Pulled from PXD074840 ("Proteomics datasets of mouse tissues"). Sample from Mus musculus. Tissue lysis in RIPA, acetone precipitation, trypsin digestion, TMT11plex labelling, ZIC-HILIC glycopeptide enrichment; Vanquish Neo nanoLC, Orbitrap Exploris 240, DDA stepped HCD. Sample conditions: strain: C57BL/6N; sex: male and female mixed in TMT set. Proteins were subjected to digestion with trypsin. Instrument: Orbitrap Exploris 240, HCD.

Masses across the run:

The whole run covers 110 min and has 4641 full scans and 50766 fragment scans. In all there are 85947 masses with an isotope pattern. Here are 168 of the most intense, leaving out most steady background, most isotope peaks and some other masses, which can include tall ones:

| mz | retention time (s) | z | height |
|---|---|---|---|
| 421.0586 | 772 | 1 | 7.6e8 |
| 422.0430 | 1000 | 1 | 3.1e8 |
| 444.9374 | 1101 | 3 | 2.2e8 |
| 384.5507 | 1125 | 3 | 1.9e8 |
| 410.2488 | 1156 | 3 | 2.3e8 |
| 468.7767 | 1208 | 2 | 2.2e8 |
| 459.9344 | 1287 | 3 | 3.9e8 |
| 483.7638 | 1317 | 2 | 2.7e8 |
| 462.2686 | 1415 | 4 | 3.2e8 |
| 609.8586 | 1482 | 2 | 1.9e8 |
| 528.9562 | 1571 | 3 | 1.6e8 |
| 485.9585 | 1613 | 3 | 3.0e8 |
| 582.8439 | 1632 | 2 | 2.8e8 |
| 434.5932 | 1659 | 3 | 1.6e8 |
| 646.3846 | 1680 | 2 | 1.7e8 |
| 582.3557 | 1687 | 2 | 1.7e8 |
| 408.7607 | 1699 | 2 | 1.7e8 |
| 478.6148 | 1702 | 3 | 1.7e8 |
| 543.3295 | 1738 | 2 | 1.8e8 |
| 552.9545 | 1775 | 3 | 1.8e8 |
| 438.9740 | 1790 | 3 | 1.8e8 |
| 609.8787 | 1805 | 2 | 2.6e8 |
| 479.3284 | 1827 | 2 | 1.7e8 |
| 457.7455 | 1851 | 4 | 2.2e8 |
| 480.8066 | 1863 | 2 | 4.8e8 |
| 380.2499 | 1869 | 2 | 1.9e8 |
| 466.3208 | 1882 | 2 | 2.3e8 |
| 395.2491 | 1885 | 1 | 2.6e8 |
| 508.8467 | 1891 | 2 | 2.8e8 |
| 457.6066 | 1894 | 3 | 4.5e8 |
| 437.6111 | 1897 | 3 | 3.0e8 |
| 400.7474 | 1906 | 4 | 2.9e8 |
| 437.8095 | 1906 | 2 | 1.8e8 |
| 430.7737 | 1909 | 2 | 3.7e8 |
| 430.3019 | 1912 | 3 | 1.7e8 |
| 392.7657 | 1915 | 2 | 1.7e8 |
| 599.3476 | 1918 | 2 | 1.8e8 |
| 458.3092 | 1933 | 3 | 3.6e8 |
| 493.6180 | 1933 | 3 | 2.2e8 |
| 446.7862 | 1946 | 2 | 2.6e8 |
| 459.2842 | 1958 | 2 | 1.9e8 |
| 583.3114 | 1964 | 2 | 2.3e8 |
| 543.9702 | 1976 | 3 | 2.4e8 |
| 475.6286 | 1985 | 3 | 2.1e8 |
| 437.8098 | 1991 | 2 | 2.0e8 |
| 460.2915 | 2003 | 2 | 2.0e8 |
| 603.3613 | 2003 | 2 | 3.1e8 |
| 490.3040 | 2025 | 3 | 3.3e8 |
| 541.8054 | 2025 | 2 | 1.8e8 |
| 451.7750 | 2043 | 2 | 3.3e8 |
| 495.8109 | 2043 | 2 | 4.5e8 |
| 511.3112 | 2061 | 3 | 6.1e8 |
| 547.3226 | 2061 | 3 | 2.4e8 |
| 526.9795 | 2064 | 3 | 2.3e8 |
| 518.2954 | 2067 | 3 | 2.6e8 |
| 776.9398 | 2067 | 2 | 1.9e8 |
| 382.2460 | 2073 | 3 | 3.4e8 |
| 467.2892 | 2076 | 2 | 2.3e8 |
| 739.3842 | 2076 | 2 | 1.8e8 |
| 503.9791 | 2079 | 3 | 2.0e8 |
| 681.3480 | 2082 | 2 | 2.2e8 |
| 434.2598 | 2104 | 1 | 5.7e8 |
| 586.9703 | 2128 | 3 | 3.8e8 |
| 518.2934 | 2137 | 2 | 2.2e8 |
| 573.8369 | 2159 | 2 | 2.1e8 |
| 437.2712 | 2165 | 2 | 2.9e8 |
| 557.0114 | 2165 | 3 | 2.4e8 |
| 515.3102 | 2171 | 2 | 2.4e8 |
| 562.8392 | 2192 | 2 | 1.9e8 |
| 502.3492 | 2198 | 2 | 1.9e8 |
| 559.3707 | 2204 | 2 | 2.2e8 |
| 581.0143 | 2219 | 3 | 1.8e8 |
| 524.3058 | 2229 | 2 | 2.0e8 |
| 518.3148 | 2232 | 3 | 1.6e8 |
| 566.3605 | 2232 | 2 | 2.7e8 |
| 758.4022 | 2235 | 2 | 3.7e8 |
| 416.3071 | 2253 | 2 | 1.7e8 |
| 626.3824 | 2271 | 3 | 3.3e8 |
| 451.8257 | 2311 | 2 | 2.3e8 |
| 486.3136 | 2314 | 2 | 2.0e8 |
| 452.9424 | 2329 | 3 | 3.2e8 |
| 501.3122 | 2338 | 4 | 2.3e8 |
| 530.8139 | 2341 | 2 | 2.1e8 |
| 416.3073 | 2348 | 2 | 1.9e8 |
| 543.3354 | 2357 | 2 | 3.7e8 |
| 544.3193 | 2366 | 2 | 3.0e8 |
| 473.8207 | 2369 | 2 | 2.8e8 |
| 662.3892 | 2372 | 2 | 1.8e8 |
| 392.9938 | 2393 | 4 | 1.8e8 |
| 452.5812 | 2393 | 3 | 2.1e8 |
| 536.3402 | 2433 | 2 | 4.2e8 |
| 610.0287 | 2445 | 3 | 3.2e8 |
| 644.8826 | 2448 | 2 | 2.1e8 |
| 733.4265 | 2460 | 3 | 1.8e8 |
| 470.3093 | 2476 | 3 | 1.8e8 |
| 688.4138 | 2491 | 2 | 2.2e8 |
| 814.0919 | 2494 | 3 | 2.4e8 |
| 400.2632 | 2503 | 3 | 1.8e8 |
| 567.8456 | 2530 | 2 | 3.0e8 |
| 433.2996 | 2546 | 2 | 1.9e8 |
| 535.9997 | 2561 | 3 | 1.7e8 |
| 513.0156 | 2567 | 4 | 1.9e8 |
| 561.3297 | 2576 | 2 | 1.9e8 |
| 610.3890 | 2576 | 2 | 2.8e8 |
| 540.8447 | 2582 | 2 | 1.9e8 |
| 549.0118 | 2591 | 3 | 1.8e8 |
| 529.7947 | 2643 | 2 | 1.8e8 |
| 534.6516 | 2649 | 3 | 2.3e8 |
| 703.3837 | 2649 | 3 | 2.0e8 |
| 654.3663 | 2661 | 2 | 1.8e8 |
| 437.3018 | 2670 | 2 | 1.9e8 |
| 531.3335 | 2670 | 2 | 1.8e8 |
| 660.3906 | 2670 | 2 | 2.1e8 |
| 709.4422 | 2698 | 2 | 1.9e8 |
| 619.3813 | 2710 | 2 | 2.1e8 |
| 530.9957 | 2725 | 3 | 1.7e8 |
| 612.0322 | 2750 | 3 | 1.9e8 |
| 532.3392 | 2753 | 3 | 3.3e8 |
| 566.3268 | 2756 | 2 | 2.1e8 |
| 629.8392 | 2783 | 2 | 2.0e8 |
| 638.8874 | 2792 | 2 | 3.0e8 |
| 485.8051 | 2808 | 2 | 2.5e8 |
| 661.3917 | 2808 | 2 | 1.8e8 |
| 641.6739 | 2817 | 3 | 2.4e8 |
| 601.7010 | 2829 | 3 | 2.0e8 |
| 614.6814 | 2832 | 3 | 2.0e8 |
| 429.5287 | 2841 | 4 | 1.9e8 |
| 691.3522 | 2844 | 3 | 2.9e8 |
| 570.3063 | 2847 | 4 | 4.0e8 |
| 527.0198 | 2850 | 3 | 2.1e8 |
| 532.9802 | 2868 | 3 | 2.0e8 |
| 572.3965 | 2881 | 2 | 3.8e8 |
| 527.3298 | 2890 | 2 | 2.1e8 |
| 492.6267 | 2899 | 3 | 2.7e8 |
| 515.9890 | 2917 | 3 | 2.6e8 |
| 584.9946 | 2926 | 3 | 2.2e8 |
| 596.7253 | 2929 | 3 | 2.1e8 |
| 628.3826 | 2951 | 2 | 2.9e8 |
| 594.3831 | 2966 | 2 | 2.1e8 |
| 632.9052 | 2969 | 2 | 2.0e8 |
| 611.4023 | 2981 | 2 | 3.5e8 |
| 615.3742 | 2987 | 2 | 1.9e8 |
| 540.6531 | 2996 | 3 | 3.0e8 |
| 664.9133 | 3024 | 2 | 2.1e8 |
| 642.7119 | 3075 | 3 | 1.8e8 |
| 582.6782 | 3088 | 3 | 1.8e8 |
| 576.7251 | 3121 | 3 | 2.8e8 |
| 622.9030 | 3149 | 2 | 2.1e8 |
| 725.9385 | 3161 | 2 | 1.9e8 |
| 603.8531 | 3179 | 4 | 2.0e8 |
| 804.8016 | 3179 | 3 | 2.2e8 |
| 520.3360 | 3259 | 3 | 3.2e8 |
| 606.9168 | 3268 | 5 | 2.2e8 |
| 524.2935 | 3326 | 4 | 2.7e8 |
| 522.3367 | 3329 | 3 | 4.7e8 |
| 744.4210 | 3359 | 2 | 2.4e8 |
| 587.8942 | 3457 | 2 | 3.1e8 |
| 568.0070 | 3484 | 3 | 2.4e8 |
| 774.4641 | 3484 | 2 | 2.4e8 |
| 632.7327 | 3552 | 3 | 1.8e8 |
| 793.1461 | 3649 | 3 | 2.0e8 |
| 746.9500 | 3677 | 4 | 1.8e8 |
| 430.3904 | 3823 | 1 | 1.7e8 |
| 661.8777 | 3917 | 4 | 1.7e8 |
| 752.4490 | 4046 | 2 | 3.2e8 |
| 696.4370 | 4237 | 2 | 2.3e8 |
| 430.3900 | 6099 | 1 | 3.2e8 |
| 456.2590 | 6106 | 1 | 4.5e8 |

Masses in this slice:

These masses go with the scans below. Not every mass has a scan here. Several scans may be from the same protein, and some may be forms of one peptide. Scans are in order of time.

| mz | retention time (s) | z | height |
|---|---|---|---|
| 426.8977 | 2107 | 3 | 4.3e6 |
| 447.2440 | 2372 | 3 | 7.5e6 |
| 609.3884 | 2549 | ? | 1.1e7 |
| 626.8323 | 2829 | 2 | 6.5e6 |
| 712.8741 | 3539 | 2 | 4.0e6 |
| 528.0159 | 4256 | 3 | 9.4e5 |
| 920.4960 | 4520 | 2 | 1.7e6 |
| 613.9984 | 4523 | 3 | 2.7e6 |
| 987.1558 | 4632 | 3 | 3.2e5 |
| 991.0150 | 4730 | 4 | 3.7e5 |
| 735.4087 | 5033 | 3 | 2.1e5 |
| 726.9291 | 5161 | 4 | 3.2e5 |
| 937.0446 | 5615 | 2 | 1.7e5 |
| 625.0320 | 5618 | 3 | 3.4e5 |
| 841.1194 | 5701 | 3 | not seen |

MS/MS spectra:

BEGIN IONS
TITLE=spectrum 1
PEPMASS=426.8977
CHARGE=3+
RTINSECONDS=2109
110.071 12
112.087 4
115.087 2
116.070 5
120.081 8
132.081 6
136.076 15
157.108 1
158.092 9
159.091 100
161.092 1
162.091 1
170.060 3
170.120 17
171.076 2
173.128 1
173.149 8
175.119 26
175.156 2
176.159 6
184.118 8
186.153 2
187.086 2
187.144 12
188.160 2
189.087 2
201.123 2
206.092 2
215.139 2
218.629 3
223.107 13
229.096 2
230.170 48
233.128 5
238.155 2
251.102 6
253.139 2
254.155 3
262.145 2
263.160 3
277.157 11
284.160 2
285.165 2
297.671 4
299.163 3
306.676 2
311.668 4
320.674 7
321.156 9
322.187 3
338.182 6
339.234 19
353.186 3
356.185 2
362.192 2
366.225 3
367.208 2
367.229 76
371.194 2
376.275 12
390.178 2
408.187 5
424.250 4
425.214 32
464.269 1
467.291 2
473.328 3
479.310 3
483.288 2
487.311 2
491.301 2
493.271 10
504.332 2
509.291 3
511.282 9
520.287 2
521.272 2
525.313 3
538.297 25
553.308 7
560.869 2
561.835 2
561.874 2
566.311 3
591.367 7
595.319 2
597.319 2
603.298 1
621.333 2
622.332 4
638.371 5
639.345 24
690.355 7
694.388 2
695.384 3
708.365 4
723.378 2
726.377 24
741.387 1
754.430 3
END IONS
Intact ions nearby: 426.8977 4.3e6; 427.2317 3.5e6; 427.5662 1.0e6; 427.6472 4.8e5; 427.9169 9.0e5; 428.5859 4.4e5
Best match: (tmt)-HWSTLSYR (0.99)
Marked peaks: 110.071 -> imm H; 112.087 -> imm R-NH3; 136.076 -> imm Y; 157.108 -> y1-H2O; 158.092 -> y1-NH3; 159.091 -> imm W; 161.092 -> int ST-CO; 171.076 -> int ST-H2O; 173.128 -> int LS-CO; 175.119 -> y1; 184.118 -> b1++; 187.144 -> int TL-CO; 189.087 -> int ST; 201.123 -> int LS; 215.139 -> int TL; 223.107 -> int SY-CO; 230.170 -> whole tag; 251.102 -> int SY; 277.157 -> b2++; 311.668 -> b3-H2O++; 320.674 -> b3++; 321.156 -> y2-NH3; 338.182 -> y2; 339.234 -> a1; 362.192 -> b4-H2O++; 367.229 -> b1; 371.194 -> b4++; 408.187 -> y3-NH3; 425.214 -> y3; 520.287 -> y4-H2O; 521.272 -> y4-NH3; 525.313 -> a2; 538.297 -> y4; 553.308 -> b2; 621.333 -> y5-H2O; 622.332 -> b3-H2O; 639.345 -> y5; 708.365 -> y6-H2O; 723.378 -> b4-H2O; 726.377 -> y6; 741.387 -> b4

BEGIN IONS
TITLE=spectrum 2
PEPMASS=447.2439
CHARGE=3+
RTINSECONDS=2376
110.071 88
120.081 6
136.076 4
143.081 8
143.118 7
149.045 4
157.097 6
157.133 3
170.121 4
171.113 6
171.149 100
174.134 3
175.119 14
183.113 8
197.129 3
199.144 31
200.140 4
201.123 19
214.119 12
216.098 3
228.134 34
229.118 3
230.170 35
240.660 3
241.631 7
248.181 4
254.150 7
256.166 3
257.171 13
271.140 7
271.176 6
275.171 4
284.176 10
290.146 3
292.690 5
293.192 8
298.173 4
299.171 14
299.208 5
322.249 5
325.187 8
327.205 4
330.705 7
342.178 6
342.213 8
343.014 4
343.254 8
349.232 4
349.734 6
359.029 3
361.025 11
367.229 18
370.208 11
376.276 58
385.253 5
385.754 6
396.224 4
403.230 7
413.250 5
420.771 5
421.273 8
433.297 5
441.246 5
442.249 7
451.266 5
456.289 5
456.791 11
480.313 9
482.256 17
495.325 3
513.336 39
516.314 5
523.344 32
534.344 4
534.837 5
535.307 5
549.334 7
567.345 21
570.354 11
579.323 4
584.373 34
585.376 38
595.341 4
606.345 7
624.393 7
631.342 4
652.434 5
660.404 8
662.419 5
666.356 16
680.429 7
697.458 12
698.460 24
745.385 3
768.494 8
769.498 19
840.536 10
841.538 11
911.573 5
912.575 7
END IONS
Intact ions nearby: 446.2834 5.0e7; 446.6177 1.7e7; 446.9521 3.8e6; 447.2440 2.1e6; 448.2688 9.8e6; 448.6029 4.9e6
Best match: (tmt)-HDLNDLIDR (0.99)
Marked peaks: 110.071 -> imm H; 175.119 -> y1; 230.170 -> whole tag; 241.631 -> b2++; 290.146 -> y2; 298.173 -> b3++; 367.229 -> b1; 403.230 -> y3; 482.256 -> b2; 516.314 -> y4; 567.345 -> a3; 595.341 -> b3; 631.342 -> y5; 745.385 -> y6

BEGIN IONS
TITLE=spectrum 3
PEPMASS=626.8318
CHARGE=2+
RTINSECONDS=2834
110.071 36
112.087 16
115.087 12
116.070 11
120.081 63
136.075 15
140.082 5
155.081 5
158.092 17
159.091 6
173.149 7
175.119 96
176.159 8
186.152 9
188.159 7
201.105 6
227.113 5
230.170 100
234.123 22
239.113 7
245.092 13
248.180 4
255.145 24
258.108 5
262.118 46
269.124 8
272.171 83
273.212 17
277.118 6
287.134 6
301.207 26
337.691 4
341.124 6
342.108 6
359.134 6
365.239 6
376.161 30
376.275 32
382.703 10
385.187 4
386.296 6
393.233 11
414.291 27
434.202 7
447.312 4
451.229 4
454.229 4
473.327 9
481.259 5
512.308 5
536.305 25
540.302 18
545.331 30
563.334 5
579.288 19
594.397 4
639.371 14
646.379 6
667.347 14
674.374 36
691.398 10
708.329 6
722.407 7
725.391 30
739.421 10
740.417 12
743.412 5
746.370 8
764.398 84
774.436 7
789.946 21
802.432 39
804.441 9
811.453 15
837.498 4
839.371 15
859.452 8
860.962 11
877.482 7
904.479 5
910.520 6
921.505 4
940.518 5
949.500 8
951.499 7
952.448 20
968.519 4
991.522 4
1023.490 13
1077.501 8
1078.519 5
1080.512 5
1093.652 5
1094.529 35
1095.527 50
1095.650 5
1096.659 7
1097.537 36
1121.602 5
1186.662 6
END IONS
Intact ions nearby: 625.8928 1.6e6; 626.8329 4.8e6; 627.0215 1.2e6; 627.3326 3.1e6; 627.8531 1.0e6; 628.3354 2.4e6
Best match: (tmt)-ALMEQFER (0.99)
Marked peaks: 112.087 -> imm R-NH3; 120.081 -> imm F; 158.092 -> y1-NH3; 175.119 -> y1; 230.170 -> whole tag; 273.212 -> a1; 287.134 -> y2-NH3; 301.207 -> b1; 386.296 -> a2; 414.291 -> b2; 434.202 -> y3-NH3; 451.229 -> y3; 545.331 -> b3; 579.288 -> y4; 646.379 -> a4; 674.374 -> b4; 708.329 -> y5; 774.436 -> a5; 802.432 -> b5; 839.371 -> y6; 921.505 -> a6; 949.500 -> b6; 952.448 -> y7

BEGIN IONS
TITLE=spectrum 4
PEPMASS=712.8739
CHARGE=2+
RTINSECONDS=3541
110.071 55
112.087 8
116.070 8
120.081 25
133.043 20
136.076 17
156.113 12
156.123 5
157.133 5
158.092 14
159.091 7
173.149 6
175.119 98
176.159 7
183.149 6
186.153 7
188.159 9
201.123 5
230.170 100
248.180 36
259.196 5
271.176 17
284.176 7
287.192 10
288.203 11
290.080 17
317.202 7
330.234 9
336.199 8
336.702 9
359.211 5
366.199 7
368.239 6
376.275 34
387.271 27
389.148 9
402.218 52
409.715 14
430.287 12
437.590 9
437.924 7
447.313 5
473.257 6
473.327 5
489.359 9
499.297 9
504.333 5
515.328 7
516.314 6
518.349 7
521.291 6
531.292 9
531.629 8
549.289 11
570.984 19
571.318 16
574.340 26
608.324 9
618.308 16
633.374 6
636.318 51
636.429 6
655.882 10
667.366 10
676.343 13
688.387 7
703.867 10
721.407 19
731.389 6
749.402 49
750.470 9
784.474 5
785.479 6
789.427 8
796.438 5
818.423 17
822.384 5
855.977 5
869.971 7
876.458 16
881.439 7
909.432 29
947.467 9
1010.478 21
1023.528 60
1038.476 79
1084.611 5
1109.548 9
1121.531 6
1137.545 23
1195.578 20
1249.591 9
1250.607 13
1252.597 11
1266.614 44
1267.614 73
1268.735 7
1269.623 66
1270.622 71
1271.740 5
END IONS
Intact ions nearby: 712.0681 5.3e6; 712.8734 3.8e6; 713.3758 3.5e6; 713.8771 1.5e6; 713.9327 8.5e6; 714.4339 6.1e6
Best match: (tmt)-GDFSLC(cam)EVLR (0.99)
Marked peaks: 112.087 -> imm R-NH3; 120.081 -> imm F; 133.043 -> imm C(cam); 158.092 -> y1-NH3; 175.119 -> y1; 230.170 -> whole tag; 259.196 -> a1; 271.176 -> y2-NH3; 287.192 -> b1; 288.203 -> y2; 387.271 -> y3; 389.148 -> int C(cam)EV; 402.218 -> b2; 516.314 -> y4; 521.291 -> a3; 549.289 -> b3; 608.324 -> a4; 618.308 -> b4-H2O; 636.318 -> b4; 676.343 -> y5; 703.867 -> parent-H2O++; 721.407 -> a5; 731.389 -> b5-H2O; 749.402 -> b5; 789.427 -> y6; 876.458 -> y7; 881.439 -> a6; 909.432 -> b6; 1010.478 -> a7; 1023.528 -> y8; 1038.476 -> b7; 1109.548 -> a8; 1121.531 -> y9-NH3; 1137.545 -> b8

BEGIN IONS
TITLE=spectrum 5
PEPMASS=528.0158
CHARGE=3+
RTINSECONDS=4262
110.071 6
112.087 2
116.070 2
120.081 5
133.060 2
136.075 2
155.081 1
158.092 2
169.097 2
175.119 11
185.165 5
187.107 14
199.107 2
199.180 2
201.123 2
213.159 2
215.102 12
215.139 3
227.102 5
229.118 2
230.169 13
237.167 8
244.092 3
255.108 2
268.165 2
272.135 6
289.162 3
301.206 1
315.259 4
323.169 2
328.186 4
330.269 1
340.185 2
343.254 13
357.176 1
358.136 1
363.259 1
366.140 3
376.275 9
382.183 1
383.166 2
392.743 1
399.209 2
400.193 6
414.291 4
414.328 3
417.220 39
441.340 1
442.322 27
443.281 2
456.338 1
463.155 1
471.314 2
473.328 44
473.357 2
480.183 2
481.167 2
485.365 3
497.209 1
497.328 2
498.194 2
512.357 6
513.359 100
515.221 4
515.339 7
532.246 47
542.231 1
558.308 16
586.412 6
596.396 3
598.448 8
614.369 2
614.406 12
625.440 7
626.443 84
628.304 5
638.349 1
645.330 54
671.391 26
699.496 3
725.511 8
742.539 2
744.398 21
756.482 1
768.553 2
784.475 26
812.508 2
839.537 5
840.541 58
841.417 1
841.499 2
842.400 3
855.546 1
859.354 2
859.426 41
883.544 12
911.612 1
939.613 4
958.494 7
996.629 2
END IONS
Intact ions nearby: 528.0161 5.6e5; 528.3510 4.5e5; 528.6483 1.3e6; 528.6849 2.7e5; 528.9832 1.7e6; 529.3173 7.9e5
Best match: (tmt)-NVDIIVLLPK(tmt) (0.99)
Marked peaks: 230.169 -> whole tag; 237.167 -> y2++; 376.275 -> y1; 443.281 -> b2; 473.328 -> y2; 558.308 -> b3; 586.412 -> y3; 671.391 -> b4; 699.496 -> y4; 756.482 -> a5; 784.475 -> b5; 855.546 -> a6; 883.544 -> b6; 996.629 -> b7
Probable co-eluting peptide: (tmt)-LVAIVDVIDQNR [z=3] - 175.119 -> y1; 289.162 -> y2; 417.220 -> y3; 442.322 -> b2; 513.359 -> b3; 532.246 -> y4; 626.443 -> b4; 645.330 -> y5; 725.511 -> b5; 744.398 -> y6; 840.541 -> b6; 859.426 -> y7; 958.494 -> y8

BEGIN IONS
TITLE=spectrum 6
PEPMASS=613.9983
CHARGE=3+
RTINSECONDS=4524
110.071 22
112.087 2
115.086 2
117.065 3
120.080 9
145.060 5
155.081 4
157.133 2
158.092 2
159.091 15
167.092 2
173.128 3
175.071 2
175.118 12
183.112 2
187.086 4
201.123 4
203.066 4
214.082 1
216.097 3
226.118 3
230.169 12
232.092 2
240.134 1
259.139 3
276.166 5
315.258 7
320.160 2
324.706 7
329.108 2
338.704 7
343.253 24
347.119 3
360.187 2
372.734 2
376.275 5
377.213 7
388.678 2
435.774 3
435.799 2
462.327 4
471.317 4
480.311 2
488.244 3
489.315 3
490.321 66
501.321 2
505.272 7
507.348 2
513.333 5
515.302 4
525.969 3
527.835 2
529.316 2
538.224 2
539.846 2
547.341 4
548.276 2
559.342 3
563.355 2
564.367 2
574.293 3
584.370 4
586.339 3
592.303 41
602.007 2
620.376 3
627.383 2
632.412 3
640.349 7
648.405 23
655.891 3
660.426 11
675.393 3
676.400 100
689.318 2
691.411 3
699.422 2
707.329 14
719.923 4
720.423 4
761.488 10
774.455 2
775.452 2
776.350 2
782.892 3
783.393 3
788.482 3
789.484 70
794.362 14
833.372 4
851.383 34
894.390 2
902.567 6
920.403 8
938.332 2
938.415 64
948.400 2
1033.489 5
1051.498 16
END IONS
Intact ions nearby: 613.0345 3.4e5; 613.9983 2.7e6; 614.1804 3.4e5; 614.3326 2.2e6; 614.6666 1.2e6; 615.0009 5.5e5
Best match: (tmt)-IFWLLSGSDSQTTR (0.99)
Marked peaks: 112.087 -> imm R-NH3; 117.065 -> int SG-CO; 120.080 -> imm F; 145.060 -> int SG; 158.092 -> y1-NH3; 159.091 -> imm W; 173.128 -> int LS-CO; 175.071 -> int SD-CO; 175.118 -> y1; 183.112 -> int LS-H2O; 201.123 -> int LS; 203.066 -> int SD; 214.082 -> int SGS-H2O; 216.097 -> int SQ; 230.169 -> whole tag; 232.092 -> int SGS; 259.139 -> y2-NH3; 276.166 -> y2; 315.258 -> a1; 343.253 -> b1; 347.119 -> int SGSD; 360.187 -> y3-NH3; 377.213 -> y3; 388.678 -> y7-H2O++; 462.327 -> a2; 488.244 -> y4-NH3; 490.321 -> b2; 505.272 -> y4; 574.293 -> y5-H2O; 592.303 -> y5; 648.405 -> a3; 676.400 -> b3; 689.318 -> y6-H2O; 707.329 -> y6; 761.488 -> a4; 776.350 -> y7-H2O; 789.484 -> b4; 794.362 -> y7; 833.372 -> y8-H2O; 851.383 -> y8; 902.567 -> b5; 920.403 -> y9-H2O; 938.415 -> y9; 1033.489 -> y10-H2O; 1051.498 -> y10

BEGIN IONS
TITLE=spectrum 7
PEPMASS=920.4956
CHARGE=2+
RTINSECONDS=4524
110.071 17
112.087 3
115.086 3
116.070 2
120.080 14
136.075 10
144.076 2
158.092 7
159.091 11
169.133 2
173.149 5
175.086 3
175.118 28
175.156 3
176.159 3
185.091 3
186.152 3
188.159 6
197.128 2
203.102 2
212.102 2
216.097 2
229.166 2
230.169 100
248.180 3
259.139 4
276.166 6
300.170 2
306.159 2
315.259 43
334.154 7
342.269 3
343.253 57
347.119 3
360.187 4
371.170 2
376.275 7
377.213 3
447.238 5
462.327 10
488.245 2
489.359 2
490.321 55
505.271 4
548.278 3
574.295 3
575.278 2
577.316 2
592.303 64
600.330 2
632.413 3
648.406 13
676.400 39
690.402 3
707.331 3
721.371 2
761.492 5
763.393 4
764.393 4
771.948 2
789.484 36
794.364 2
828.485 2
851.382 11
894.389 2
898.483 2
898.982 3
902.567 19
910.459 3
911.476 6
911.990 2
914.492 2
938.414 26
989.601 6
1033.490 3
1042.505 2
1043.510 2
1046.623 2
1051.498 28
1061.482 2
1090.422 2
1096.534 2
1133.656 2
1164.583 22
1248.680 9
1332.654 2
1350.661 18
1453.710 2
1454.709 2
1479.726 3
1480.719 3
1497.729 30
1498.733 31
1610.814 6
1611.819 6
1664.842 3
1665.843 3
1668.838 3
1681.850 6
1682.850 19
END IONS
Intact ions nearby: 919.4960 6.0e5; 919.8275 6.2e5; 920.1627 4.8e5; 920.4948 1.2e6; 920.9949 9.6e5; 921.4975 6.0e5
The same neutral mass as scan 6, at another charge and at about the same time. Shared peaks include that scan's y3, y4, y5, y6, y7, y8, y9 and y10.
Best match: (tmt)-IFWLLSGSDSQTTR (0.99)
Marked peaks: 112.087 -> imm R-NH3; 120.080 -> imm F; 158.092 -> y1-NH3; 159.091 -> imm W; 175.118 -> y1; 185.091 -> int TT-H2O; 203.102 -> int TT; 216.097 -> int SQ; 230.169 -> whole tag; 259.139 -> y2-NH3; 276.166 -> y2; 300.170 -> int WL; 306.159 -> int FW-CO; 315.259 -> a1; 334.154 -> int FW; 343.253 -> b1; 347.119 -> int SGSD; 360.187 -> y3-NH3; 377.213 -> y3; 447.238 -> int FWL; 462.327 -> a2; 488.245 -> y4-NH3; 490.321 -> b2; 505.271 -> y4; 574.295 -> y5-H2O; 575.278 -> y5-NH3; 592.303 -> y5; 648.406 -> a3; 676.400 -> b3; 707.331 -> y6; 761.492 -> a4; 789.484 -> b4; 794.364 -> y7; 851.382 -> y8; 902.567 -> b5; 938.414 -> y9; 989.601 -> b6; 1033.490 -> y10-H2O; 1046.623 -> b7; 1051.498 -> y10; 1133.656 -> b8; 1164.583 -> y11; 1248.680 -> b9; 1332.654 -> y12-H2O; 1350.661 -> y12; 1479.726 -> y13-H2O; 1480.719 -> y13-H2O M+1; 1497.729 -> y13; 1498.733 -> y13 M+1

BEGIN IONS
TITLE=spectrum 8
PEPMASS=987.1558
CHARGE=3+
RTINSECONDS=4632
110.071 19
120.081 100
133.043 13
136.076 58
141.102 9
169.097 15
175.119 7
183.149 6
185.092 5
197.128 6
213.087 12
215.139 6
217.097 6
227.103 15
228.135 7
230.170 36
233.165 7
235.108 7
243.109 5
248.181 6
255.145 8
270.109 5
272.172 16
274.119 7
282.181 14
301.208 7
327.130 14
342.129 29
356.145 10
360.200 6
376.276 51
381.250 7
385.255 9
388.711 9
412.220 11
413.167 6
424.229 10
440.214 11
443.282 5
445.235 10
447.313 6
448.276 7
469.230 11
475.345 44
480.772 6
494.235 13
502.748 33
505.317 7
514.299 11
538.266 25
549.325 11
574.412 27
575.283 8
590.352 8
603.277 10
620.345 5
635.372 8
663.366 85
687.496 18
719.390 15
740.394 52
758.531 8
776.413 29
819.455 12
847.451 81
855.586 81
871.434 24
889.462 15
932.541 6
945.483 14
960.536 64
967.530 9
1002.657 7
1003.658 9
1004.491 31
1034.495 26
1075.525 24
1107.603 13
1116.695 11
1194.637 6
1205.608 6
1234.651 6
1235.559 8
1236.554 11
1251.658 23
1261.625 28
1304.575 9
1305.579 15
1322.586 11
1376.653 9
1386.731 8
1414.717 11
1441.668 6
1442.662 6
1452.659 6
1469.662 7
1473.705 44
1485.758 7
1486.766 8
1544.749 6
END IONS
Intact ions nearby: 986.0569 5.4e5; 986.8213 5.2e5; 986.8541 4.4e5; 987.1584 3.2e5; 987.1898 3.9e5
Best match: (tmt)-VNFEGALFSGYAPDGGLYMPEELPR isolated at M+1 (0.99)
Marked peaks: 120.081 -> imm F; 136.076 -> imm Y; 175.119 -> y1; 228.135 -> int GGL; 230.170 -> whole tag; 255.145 -> y2-NH3; 270.109 -> int PDG; 272.172 -> y2; 327.130 -> int PDGG; 356.145 -> int PEE; 385.255 -> y3; 440.214 -> int PDGGL; 443.282 -> b2; 469.230 -> int PEEL; 514.299 -> y4; 590.352 -> b3; 603.277 -> int PDGGLY; 719.390 -> b4; 740.394 -> y6; 776.413 -> b5; 819.455 -> a6; 847.451 -> b6; 871.434 -> y7; 932.541 -> a7; 960.536 -> b7; 1034.495 -> y8; 1107.603 -> b8; 1194.637 -> b9; 1251.658 -> b10; 1261.625 -> y11; 1376.653 -> y12; 1386.731 -> a11; 1414.717 -> b11; 1473.705 -> y13; 1485.758 -> b12; 1486.766 -> b12 M+1; 1544.749 -> y14

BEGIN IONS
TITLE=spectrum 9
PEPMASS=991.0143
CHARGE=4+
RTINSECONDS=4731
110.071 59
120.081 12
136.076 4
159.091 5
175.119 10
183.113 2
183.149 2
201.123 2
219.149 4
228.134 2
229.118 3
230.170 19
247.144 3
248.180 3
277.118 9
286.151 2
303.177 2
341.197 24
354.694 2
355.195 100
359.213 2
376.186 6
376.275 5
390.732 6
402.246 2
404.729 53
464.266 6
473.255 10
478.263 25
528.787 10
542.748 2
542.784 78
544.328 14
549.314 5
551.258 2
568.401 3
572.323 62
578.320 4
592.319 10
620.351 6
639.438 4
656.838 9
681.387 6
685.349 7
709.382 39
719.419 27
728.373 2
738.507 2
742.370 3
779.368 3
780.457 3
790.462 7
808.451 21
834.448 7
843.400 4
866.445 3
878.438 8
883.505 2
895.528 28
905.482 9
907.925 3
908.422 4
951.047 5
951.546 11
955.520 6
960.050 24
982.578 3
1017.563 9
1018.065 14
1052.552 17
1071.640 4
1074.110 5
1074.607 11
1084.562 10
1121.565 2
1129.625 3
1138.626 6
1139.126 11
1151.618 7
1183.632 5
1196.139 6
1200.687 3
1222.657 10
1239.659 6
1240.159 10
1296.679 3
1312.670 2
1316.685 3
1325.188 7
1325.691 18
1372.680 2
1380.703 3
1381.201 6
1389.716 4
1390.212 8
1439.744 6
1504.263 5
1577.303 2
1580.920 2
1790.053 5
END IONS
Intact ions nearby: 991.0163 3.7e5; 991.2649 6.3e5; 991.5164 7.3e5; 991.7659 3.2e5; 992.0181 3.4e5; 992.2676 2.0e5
Best match: (tmt)-ENVHVFEVEGNSDELDEPIK(tmt)AVFADVAFVQR (0.99)
Marked peaks: 110.071 -> imm H; 120.081 -> imm F; 175.119 -> y1; 201.123 -> int EV-CO; 219.149 -> int VF-CO; 228.134 -> int VQ; 229.118 -> int EV; 230.170 -> whole tag; 247.144 -> int VF; 277.118 -> int FE; 286.151 -> y2-NH3; 303.177 -> y2; 355.195 -> b4++; 359.213 -> b1; 376.186 -> int VFE; 402.246 -> y3; 404.729 -> b5++; 473.255 -> b2; 478.263 -> b6++; 542.784 -> b7++; 544.328 -> a3; 549.314 -> y4; 568.401 -> int PIK(tmt); 572.323 -> b3; 592.319 -> b8++; 620.351 -> y5; 639.438 -> int PIK(tmt)A; 656.838 -> b9++; 681.387 -> a4; 685.349 -> b10++; 709.382 -> b4; 719.419 -> y6; 738.507 -> int PIK(tmt)AV; 742.370 -> b11++; 780.457 -> a5; 790.462 -> y12++; 808.451 -> b5; 834.448 -> y7; 843.400 -> b13++; 895.528 -> y14++; 905.482 -> y8; 907.925 -> b14++; 908.422 -> b14++ M+1; 951.047 -> y15-H2O++; 951.546 -> y15-H2O++ M+1; 955.520 -> b6; 960.050 -> y15++; 1017.563 -> y16++; 1018.065 -> y16++ M+1; 1052.552 -> y9; 1074.110 -> y17++; 1074.607 -> y17++ M+1; 1084.562 -> b7; 1129.625 -> y18-H2O++; 1138.626 -> y18++; 1139.126 -> y18++ M+1; 1151.618 -> y10; 1183.632 -> b8; 1196.139 -> y19++; 1222.657 -> y11; 1239.659 -> y20++; 1240.159 -> y20++ M+1; 1296.679 -> y21++; 1312.670 -> b9; 1316.685 -> y22-NH3++; 1325.188 -> y22++; 1325.691 -> y22++ M+1; 1380.703 -> y23-H2O++; 1381.201 -> y23-NH3++; 1389.716 -> y23++; 1390.212 -> y23++ M+1; 1577.303 -> y26++; 1790.053 -> y14

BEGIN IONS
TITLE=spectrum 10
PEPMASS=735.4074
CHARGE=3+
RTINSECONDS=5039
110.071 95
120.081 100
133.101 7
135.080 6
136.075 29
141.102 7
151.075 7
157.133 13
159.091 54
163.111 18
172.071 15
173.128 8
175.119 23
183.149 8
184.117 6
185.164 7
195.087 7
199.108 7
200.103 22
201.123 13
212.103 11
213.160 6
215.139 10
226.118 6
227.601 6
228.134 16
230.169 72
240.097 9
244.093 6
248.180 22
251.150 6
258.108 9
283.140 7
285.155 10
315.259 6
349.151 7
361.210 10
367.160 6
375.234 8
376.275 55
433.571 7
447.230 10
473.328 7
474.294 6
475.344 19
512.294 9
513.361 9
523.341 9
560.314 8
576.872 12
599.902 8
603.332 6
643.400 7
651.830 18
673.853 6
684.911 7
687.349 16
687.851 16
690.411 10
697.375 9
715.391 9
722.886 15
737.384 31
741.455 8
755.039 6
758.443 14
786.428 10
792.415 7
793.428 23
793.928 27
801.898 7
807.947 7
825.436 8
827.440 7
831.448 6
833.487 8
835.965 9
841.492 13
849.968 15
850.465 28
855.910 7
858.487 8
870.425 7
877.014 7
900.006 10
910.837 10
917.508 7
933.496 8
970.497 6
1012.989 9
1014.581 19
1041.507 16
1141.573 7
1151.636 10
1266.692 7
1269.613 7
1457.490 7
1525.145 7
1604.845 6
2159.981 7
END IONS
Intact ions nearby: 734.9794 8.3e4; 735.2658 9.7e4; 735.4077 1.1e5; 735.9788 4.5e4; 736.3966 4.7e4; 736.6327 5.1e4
Best match: NGLNILELWHGVTYAFK(tmt) (0.80)
Marked peaks: 110.071 -> imm H; 120.081 -> imm F; 136.075 -> imm Y; 159.091 -> imm W; 172.071 -> b2; 230.169 -> whole tag; 285.155 -> b3; 376.275 -> y1; 523.341 -> y2; 673.853 -> b12++; 737.384 -> b7-NH3; 850.465 -> b8-NH3; 858.487 -> y5; 1014.581 -> y7; 1151.636 -> y8

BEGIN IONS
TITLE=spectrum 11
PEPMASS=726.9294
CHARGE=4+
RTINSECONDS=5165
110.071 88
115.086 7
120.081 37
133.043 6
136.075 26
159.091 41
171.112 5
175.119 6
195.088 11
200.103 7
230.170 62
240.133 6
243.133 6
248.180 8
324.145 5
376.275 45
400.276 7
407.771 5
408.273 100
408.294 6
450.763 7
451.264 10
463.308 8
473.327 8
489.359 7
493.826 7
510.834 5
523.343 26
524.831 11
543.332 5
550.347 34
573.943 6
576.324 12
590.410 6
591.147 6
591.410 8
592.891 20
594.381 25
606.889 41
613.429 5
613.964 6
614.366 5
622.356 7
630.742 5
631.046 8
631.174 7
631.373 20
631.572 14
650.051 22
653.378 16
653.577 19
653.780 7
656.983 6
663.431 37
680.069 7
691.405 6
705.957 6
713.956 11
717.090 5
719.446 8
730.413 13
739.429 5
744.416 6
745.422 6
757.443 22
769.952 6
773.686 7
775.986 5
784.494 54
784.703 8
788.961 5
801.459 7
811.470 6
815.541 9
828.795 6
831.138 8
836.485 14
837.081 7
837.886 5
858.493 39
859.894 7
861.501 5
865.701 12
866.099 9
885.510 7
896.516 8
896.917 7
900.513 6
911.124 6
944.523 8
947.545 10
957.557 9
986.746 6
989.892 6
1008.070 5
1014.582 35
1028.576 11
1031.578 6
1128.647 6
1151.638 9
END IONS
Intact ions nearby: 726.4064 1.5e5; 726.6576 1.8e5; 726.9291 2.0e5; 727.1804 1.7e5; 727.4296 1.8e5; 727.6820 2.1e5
Best match: (tmt)-LK(tmt)N(deam)GLNILELWHGVTYAFK(tmt) (0.98)
Marked peaks: 110.071 -> imm H; 120.081 -> imm F; 136.075 -> imm Y; 159.091 -> imm W; 171.112 -> int GL; 195.088 -> int HG; 230.170 -> whole tag; 243.133 -> int LE; 324.145 -> int WH; 376.275 -> y1; 408.273 -> b3++; 523.343 -> y2; 550.347 -> b6++; 576.324 -> y8++; 594.381 -> y3; 606.889 -> b7++; 631.046 -> b12+++; 650.051 -> b13+++; 663.431 -> b8++; 719.446 -> b9-NH3++; 739.429 -> y4-H2O; 757.443 -> y4; 775.986 -> b10-NH3++; 784.494 -> b10++; 815.541 -> b3; 858.493 -> y5; 957.557 -> y6; 1008.070 -> y15-H2O++; 1014.582 -> y7; 1151.638 -> y8

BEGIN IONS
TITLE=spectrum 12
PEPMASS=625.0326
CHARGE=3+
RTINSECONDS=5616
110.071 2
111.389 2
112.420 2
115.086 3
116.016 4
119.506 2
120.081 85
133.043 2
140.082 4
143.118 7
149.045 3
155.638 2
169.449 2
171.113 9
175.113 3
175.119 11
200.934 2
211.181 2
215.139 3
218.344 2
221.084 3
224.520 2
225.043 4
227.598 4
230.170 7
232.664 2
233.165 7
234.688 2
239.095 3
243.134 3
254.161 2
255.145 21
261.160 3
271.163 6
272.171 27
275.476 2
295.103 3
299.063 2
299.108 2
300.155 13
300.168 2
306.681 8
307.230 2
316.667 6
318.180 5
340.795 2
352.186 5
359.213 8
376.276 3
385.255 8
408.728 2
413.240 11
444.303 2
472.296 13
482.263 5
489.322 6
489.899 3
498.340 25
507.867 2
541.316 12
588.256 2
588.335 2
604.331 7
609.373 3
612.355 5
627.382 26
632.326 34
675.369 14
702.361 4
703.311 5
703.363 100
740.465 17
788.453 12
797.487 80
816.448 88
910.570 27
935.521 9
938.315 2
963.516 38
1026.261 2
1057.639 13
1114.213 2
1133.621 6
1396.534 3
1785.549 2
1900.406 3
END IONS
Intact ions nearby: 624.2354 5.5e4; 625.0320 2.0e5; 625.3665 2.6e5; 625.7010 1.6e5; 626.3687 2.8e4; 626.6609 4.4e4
Best match: (tmt)-ELC(cam)ALFIGLELIPR (0.99)
Marked peaks: 120.081 -> imm F; 133.043 -> imm C(cam); 143.118 -> int IG-CO; 171.113 -> int IG; 175.119 -> y1; 215.139 -> int LE-CO; 230.170 -> whole tag; 233.165 -> int LF-CO; 243.134 -> int LE; 254.161 -> y2-H2O; 255.145 -> y2-NH3; 261.160 -> int LF; 272.171 -> y2; 300.155 -> int GLE; 318.180 -> int FIG; 359.213 -> b1; 385.255 -> y3; 413.240 -> int IGLE; 444.303 -> a2; 472.296 -> b2; 498.340 -> y4; 604.331 -> a3; 609.373 -> y5-H2O; 627.382 -> y5; 632.326 -> b3; 675.369 -> a4; 703.363 -> b4; 740.465 -> y6; 788.453 -> a5; 797.487 -> y7; 816.448 -> b5; 910.570 -> y8; 935.521 -> a6; 963.516 -> b6; 1057.639 -> y9; 1133.621 -> b8

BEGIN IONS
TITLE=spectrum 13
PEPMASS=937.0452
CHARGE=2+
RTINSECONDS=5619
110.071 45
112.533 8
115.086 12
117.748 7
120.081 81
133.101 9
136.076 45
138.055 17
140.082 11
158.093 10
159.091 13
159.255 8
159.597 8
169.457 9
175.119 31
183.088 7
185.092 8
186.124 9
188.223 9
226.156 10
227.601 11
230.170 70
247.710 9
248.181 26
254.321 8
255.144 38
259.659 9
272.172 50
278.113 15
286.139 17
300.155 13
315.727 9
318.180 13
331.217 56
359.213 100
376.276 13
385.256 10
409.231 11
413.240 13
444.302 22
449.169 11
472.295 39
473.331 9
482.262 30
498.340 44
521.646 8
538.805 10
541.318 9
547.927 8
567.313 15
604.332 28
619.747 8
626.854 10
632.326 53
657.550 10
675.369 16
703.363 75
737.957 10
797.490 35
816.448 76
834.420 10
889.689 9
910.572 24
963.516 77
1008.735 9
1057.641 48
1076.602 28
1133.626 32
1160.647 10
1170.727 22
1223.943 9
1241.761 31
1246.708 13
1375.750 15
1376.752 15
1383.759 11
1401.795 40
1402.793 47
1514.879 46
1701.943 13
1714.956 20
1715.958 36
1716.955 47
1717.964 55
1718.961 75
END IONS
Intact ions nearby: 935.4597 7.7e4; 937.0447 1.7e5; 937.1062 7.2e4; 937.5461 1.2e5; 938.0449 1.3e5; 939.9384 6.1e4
Same neutral mass as scan 12, in a different charge state and at about the same time. Shared peaks include that scan's b8, y1, y2, y3, y4, y7, y8 and y9.
Best match: (tmt)-ELC(cam)ALFIGLELIPR (0.99)
Marked peaks: 120.081 -> imm F; 158.093 -> y1-NH3; 175.119 -> y1; 230.170 -> whole tag; 255.144 -> y2-NH3; 272.172 -> y2; 300.155 -> int GLE; 318.180 -> int FIG; 331.217 -> a1; 359.213 -> b1; 385.256 -> y3; 413.240 -> int IGLE; 444.302 -> a2; 472.295 -> b2; 498.340 -> y4; 604.332 -> a3; 632.326 -> b3; 675.369 -> a4; 703.363 -> b4; 797.490 -> y7; 816.448 -> b5; 910.572 -> y8; 963.516 -> b6; 1057.641 -> y9; 1076.602 -> b7; 1133.626 -> b8; 1170.727 -> y10; 1241.761 -> y11; 1246.708 -> b9; 1375.750 -> b10; 1376.752 -> b10 M+1; 1401.795 -> y12; 1402.793 -> y12 M+1; 1514.879 -> y13

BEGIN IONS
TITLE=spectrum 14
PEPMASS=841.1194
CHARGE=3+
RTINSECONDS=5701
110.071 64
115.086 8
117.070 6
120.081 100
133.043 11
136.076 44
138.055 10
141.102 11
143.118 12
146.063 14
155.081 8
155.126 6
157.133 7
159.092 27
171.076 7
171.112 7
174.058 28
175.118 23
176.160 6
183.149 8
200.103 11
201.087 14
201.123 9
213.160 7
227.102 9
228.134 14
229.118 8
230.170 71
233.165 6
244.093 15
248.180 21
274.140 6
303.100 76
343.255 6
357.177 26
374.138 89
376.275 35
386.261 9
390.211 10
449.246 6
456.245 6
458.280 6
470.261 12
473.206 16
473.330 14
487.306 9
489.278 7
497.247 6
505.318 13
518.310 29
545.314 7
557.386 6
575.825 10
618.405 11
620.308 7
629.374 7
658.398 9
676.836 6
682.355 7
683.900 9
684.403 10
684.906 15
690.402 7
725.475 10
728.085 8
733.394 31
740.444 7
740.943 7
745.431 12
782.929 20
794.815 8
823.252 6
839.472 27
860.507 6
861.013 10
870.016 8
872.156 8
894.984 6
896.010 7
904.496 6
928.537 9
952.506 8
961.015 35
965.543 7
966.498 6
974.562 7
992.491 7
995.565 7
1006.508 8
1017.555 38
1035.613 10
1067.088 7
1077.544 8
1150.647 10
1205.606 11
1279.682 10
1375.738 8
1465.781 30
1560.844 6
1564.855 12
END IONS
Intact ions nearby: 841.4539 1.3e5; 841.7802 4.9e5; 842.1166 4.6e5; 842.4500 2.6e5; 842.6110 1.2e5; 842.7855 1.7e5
Best match: (tmt)-DLSLSC(cam)TAQFLQYFLEK(tmt) (0.99)
Marked peaks: 120.081 -> imm F; 133.043 -> imm C(cam); 136.076 -> imm Y; 230.170 -> whole tag; 376.275 -> y1; 458.280 -> b2; 487.306 -> y2-H2O; 505.318 -> y2; 545.314 -> b3; 618.405 -> y3; 658.398 -> b4; 745.431 -> b5; 928.537 -> y5; 1006.508 -> b7; 1077.544 -> b8; 1205.606 -> b9

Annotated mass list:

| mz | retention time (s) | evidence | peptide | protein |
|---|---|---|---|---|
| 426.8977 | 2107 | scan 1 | (tmt)-HWSTLSYR | Thnsl2 |
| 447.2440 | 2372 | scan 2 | (tmt)-HDLNDLIDR | Thnsl2 |
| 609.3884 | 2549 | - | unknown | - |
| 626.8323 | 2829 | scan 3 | (tmt)-ALMEQFER | Thnsl2 |
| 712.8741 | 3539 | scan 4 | (tmt)-GDFSLC(cam)EVLR | Thnsl2 |
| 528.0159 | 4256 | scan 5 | (tmt)-NVDIIVLLPK(tmt) | Thnsl2 |
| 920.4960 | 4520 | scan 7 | (tmt)-IFWLLSGSDSQTTR | Thnsl2 |
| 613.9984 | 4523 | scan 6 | (tmt)-IFWLLSGSDSQTTR | Thnsl2 |
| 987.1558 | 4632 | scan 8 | (tmt)-VNFEGALFSGYAPDGGLYMPEELPR isolated at M+1 | Thnsl2 |
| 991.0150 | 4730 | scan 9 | (tmt)-ENVHVFEVEGNSDELDEPIK(tmt)AVFADVAFVQR | Thnsl2 |
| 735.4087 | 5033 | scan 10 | NGLNILELWHGVTYAFK(tmt) (uncertain) | Thnsl2, if the peptide is right |
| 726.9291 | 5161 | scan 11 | (tmt)-LK(tmt)N(deam)GLNILELWHGVTYAFK(tmt) | Thnsl2 |
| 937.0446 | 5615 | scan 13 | (tmt)-ELC(cam)ALFIGLELIPR | Thnsl2 |
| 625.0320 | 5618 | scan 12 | (tmt)-ELC(cam)ALFIGLELIPR | Thnsl2 |
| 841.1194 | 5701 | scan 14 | (tmt)-DLSLSC(cam)TAQFLQYFLEK(tmt) | Thnsl2 |

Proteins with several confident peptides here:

- Scans 1, 2, 3, 4, 5, 6, 7, 8, 9, 11, 12, 13 and 14: 11 peptides of Threonine synthase-like 2 (Thnsl2, Q80W22). These scans cover residues 13-37, 45-52, 57-79, 95-130, 158-167, 184-214, 298-307 and 325-346 of its 483 residues. Scan 10 may belong here too.